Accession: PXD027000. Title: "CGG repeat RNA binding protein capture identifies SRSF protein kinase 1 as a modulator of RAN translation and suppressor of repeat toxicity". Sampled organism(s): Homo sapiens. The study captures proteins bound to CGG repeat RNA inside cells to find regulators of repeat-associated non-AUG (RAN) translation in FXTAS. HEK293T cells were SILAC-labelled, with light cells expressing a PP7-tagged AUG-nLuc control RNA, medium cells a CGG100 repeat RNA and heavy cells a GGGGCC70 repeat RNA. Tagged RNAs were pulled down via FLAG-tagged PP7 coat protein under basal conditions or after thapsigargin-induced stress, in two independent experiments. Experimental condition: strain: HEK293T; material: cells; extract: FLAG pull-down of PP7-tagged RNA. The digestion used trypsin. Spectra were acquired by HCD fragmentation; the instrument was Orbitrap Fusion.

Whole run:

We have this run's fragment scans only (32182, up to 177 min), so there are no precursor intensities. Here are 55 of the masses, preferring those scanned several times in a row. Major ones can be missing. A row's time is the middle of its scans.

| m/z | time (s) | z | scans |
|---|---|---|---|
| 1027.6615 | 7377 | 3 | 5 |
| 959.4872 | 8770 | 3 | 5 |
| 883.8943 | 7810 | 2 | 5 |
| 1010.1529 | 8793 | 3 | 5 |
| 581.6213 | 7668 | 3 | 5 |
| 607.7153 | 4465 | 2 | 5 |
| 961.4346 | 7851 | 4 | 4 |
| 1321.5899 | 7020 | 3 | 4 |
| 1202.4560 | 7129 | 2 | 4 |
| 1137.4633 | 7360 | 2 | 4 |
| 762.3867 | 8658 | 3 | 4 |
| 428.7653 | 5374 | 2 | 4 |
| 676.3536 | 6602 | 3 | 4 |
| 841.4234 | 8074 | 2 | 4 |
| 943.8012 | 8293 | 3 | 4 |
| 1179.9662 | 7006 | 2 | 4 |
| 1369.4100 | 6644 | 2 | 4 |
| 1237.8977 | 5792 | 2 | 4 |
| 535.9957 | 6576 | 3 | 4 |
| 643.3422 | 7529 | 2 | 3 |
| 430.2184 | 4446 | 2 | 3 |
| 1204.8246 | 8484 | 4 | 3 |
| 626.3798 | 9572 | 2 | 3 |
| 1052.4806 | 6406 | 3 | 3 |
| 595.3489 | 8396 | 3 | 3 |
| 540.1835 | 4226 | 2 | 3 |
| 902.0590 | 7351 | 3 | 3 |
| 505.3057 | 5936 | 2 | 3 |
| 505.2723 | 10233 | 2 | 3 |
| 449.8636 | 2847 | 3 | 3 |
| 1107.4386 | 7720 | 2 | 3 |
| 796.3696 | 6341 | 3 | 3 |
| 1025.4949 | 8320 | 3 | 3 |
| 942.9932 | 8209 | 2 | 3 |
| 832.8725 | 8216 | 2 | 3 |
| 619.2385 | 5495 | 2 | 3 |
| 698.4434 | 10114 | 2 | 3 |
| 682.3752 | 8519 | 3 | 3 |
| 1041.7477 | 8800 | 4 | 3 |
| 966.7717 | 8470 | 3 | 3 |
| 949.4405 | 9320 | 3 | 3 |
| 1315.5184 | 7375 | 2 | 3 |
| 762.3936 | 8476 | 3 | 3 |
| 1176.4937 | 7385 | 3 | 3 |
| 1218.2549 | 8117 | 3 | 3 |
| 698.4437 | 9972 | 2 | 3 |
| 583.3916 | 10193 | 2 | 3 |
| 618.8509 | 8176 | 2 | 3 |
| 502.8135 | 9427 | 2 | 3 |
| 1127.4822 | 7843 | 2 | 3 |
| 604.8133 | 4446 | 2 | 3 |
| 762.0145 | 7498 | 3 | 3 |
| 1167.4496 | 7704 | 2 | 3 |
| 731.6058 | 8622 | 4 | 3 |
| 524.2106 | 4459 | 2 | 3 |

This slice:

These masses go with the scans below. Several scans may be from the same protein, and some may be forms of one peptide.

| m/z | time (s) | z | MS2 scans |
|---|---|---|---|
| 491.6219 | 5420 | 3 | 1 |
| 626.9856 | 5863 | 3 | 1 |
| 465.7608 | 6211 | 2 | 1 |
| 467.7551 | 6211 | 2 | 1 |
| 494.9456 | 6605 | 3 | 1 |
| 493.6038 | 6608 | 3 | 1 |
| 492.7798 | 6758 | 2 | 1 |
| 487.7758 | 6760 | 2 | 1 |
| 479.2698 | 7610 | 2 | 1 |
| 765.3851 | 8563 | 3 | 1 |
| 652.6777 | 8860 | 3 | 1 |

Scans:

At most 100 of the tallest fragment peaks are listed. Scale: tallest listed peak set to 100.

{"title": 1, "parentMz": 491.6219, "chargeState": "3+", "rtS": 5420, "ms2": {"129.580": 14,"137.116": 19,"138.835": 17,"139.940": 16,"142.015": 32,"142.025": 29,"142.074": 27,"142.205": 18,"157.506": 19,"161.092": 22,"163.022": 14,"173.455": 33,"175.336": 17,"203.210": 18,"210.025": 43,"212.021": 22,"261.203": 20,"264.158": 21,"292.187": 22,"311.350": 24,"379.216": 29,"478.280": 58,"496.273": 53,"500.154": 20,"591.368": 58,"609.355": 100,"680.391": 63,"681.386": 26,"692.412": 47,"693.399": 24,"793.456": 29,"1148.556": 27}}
Top candidate: R[Label:13C(6)15N(4)]LESIATTLVSHK[Label:13C(6)15N(2)]
Confidence: very high, 99%
From: Rabankyrin-5 (ANKFY1, Q9P2R3)
Peak identities:
  137.116 y1-H2O
  292.187 y2
  379.216 y3
  478.280 y4
  496.273 b4
  591.368 y5
  609.355 b5
  680.391 b6
  692.412 y6
  793.456 y7

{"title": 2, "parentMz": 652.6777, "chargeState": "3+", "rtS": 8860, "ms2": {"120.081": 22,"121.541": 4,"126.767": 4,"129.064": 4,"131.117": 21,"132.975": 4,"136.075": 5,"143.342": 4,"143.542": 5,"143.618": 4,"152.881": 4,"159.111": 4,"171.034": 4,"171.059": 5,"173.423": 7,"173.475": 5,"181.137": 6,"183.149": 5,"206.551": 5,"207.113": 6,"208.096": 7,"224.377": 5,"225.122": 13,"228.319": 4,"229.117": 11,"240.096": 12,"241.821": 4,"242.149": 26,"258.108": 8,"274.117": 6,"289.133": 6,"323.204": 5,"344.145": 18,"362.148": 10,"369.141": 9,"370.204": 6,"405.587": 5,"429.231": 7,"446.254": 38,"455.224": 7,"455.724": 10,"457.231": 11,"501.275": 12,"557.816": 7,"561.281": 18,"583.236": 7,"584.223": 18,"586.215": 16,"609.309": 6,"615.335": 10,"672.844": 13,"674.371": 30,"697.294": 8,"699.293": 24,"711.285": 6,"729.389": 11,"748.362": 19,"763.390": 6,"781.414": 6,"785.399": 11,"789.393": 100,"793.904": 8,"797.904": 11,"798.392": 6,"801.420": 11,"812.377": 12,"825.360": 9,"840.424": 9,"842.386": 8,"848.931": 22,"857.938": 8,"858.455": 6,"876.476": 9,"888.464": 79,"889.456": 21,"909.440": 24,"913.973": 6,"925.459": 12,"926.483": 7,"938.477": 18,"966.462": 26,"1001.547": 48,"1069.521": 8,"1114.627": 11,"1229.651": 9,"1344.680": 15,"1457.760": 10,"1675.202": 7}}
Top candidate: LQQELDDLLVDLDHQR[Label:13C(6)]
Confidence: very high, 99%
From: Myosin-9 (MYH9, P35579)
Peak identities:
  181.137 y1
  225.122 b2-NH3
  229.117 int LD
  240.096 int QE-H2O
  242.149 b2
  258.108 int QE
  344.145 int LDD
  370.204 b3
  429.231 y3-NH3
  446.254 y3
  457.231 int LDDL
  501.275 y8++
  557.816 y9++
  561.281 y4
  615.335 y10++
  672.844 y11++
  674.371 y5
  729.389 y12++
  785.399 y13-NH3++
  789.393 y6
  793.904 y13++
  825.360 b7-NH3
  842.386 b7
  848.931 y14-H2O++
  857.938 y14++
  888.464 y7
  1001.547 y8
  1114.627 y9
  1229.651 y10
  1344.680 y11
  1457.760 y12

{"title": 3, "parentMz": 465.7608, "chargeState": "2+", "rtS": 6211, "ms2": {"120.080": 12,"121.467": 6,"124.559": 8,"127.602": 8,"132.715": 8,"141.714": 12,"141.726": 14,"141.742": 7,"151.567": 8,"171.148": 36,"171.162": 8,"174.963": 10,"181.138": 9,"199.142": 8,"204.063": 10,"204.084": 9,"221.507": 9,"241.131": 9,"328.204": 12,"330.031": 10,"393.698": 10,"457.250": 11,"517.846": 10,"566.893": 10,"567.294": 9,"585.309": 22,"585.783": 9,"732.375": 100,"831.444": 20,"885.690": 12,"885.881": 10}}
Top candidate: VVFQEFR[Label:13C(6)]
Confidence: very high, 99%
From: Myosin-9 (MYH9, P35579)
Peak identities:
  120.080 immonium F
  171.148 a2
  181.138 y1
  199.142 b2
  328.204 y2
  457.250 y3
  567.294 y4-H2O
  585.309 y4
  732.375 y5
  831.444 y6

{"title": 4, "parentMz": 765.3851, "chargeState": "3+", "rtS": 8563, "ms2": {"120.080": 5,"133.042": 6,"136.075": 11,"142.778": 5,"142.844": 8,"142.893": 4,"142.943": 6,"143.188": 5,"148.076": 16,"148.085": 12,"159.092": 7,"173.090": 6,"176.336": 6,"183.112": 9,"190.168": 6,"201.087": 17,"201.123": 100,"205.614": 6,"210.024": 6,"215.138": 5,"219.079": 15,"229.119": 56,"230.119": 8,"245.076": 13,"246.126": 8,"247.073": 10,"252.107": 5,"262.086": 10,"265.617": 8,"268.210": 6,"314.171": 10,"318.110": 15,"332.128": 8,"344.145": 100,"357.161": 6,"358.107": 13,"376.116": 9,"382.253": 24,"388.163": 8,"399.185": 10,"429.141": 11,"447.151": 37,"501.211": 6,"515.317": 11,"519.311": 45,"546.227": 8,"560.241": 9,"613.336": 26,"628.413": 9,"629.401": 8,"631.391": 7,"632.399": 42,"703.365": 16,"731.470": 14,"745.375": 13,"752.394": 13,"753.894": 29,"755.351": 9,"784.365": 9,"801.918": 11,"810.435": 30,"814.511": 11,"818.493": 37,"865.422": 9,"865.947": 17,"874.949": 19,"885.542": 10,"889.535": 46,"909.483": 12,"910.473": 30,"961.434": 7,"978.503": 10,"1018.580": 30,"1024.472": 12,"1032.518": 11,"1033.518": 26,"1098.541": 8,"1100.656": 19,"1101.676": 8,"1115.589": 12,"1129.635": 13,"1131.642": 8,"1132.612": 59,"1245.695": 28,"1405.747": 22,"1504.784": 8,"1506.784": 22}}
Top candidate: VEDMAELTC[Carbamidomethyl]LNEASVLHNLK[Label:13C(6)15N(2)]
Confidence: high, 90%
From: Myosin-9 (MYH9, P35579) (or a close relative)
Peak identities:
  133.042 immonium C(cam)
  173.090 int AE-CO
  201.087 int AE
  201.123 a2
  215.138 int LT
  219.079 int DM-CO
  229.119 b2
  245.076 int ED
  247.073 int DM
  252.107 int HN
  262.086 int TC[Carbamidomethyl]
  268.210 y2
  314.171 int AEL
  318.110 int DMA
  332.128 int MAE
  344.145 b3
  358.107 int EDM-H2O
  376.116 int EDM
  382.253 y3
  388.163 int C[Carbamidomethyl]LN
  447.151 int EDMA
  519.311 y4
  546.227 b5
  632.399 y5
  703.365 y12++
  731.470 y6
  745.375 y13-NH3++
  753.894 y13++
  801.918 y14-NH3++
  810.435 y14++
  818.493 y7
  865.947 y15-H2O++
  874.949 y15++
  889.535 y8
  910.473 y16++
  1018.580 y9
  1033.518 y18++
  1115.589 y10-NH3
  1132.612 y10
  1245.695 y11
  1405.747 y12
  1506.784 y13

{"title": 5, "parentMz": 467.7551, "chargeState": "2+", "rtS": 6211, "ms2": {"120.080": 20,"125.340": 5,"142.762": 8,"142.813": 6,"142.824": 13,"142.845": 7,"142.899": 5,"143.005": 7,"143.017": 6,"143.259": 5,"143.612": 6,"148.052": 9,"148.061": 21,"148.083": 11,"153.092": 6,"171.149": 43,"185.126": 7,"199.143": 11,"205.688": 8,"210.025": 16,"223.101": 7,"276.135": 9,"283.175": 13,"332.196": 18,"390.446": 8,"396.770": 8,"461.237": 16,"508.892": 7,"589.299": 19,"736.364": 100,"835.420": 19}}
Against scan 3, this peptide measures about 3.99 Da heavier. Recurring here: that scan's b2. Shifted by that mass: that scan's y1 to 185.126, y2 to 332.196, y3 to 461.237, y4 to 589.299, y5 to 736.364.
Top candidate: VVFQEFR[Label:13C(6)15N(4)]
Confidence: very high, 99%
From: Myosin-9 (MYH9, P35579)
Peak identities:
  120.080 immonium F
  171.149 a2
  185.126 y1
  199.143 b2
  276.135 int FQ
  332.196 y2
  461.237 y3
  589.299 y4
  736.364 y5
  835.420 y6

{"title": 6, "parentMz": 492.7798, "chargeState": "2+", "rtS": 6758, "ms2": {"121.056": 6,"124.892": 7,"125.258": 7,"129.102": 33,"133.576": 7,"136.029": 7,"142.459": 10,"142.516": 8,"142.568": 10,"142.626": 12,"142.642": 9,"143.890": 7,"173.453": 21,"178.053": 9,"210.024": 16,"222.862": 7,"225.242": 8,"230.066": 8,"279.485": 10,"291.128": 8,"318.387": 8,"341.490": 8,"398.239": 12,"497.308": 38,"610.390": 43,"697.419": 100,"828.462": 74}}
Top candidate: GVMSLVNVR[Label:13C(6)15N(4)]
Confidence: very high, 99%
From: Rabankyrin-5 (ANKFY1, Q9P2R3)
Peak identities:
  129.102 a2
  398.239 y3
  497.308 y4
  610.390 y5
  697.419 y6
  828.462 y7

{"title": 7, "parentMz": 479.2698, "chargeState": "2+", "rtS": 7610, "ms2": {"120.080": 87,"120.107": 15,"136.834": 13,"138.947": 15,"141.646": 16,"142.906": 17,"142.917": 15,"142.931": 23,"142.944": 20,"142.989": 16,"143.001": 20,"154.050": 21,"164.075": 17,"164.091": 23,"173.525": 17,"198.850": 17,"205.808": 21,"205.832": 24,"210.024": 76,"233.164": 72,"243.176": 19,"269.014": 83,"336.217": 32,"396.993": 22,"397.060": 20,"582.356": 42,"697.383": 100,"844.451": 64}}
Top candidate: LFDFVNAK[Label:2H(4)]
Confidence: very high, 99%
From: FACT complex subunit SSRP1 (SSRP1, Q08945)
Peak identities:
  120.080 immonium F
  233.164 a2
  336.217 y3
  582.356 y5
  697.383 y6
  844.451 y7

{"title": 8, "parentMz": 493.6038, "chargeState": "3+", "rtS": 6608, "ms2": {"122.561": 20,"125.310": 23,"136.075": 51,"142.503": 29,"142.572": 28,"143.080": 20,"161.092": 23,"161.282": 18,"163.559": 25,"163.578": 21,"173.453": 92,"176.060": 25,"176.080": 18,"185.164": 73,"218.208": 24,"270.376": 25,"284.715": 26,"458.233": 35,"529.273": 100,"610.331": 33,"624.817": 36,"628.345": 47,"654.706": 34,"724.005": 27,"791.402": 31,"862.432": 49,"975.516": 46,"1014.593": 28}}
Top candidate: VIQYLAYVASSHK
Confidence: very high, 99%
From: Myosin-9 (MYH9, P35579)
Peak identities:
  136.075 immonium Y
  185.164 a2
  458.233 y4
  529.273 y5
  610.331 y6-H2O
  624.817 y11-H2O++
  628.345 y6
  791.402 y7
  862.432 y8
  975.516 y9

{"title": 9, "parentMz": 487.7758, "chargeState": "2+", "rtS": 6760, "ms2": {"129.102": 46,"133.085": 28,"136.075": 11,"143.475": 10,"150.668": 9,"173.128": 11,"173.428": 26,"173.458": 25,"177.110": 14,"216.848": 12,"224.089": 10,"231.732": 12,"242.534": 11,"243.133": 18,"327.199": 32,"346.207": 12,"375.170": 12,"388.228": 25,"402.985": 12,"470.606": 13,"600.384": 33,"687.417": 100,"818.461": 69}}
Compared with scan 6, the neutral mass is about 10.01 Da lighter. Shifted by that mass: that scan's y3 to 388.228, y5 to 600.384, y6 to 687.417, y7 to 818.461.
Top candidate: GVMSLVNVR
Confidence: very high, 98%
From: Rabankyrin-5 (ANKFY1, Q9P2R3)
Peak identities:
  129.102 a2
  375.170 b4
  388.228 y3
  600.384 y5
  687.417 y6
  818.461 y7

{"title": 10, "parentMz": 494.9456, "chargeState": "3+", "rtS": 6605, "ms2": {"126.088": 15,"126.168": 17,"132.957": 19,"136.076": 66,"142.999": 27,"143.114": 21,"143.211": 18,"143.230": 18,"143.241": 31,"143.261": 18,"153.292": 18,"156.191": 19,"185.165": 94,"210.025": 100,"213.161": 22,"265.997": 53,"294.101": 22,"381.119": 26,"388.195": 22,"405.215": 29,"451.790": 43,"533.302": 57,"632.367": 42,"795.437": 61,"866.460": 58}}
Against scan 8, the neutral mass is about 4.03 Da heavier. Shifted by that mass: that scan's y5 to 533.302, y6 to 632.367, y7 to 795.437, y8 to 866.460.
Top candidate: VIQYLAYVASSHK[Label:2H(4)]
Confidence: high, 90%
From: Myosin-9 (MYH9, P35579)
Peak identities:
  136.076 immonium Y
  185.165 a2
  213.161 b2
  405.215 int IQY
  533.302 y5
  632.367 y6
  795.437 y7
  866.460 y8

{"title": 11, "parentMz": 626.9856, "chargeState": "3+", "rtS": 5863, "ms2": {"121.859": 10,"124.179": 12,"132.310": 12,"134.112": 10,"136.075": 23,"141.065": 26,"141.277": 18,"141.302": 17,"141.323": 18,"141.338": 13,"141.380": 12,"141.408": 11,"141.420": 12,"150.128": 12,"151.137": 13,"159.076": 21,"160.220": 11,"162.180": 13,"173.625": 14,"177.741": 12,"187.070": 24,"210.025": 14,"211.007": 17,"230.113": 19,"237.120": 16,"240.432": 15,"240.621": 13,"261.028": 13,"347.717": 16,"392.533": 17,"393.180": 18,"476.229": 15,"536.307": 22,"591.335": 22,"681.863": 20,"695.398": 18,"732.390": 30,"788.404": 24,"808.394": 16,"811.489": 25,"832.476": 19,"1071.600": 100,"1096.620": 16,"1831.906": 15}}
Top candidate: ADTQTYQPYNK[Label:2H(4)]DWIK[Label:2H(4)]
Confidence: high, 90%
From: Enhancer of rudimentary homolog (ERH, P84090)
Peak identities:
  134.112 y1-NH3
  136.075 immonium Y
  151.137 y1
  159.076 a2
  187.070 b2
  536.307 y8++
  591.335 y9-H2O++
  681.863 y10++
  732.390 y11++
  808.394 int PYNK[Label:2H(4)]DW
  811.489 y6
  1071.600 y8

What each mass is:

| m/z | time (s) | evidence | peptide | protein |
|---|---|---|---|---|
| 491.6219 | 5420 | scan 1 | R[Label:13C(6)15N(4)]LESIATTLVSHK[Label:13C(6)15N(2)] | ANKFY1 |
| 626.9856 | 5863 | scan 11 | ADTQTYQPYNK[Label:2H(4)]DWIK[Label:2H(4)] | ERH |
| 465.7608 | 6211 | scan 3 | VVFQEFR[Label:13C(6)] | MYH9 |
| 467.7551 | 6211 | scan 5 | VVFQEFR[Label:13C(6)15N(4)] | MYH9 |
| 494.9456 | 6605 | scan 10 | VIQYLAYVASSHK[Label:2H(4)] | MYH9 |
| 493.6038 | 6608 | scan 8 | VIQYLAYVASSHK | MYH9 |
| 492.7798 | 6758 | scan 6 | GVMSLVNVR[Label:13C(6)15N(4)] | ANKFY1 |
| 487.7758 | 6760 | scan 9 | GVMSLVNVR | ANKFY1 |
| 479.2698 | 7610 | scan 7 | LFDFVNAK[Label:2H(4)] | SSRP1 |
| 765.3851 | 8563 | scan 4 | VEDMAELTC[Carbamidomethyl]LNEASVLHNLK[Label:13C(6)15N(2)] | MYH9 (or a close relative) |
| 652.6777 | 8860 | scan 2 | LQQELDDLLVDLDHQR[Label:13C(6)] | MYH9 |

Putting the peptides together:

- Scans 1, 6 and 9: 2 peptides of Rabankyrin-5 (ANKFY1, Q9P2R3). These scans cover residues 157-165 and 267-279 of its 1169 residues.
- Scans 2, 3, 4, 5, 8 and 10: 4 peptides of Myosin-9 (MYH9, P35579). These scans cover residues 83-102, 187-199, 712-718 and 1418-1433 of its 1960 residues. 1 of the peptides could also come from a close relative.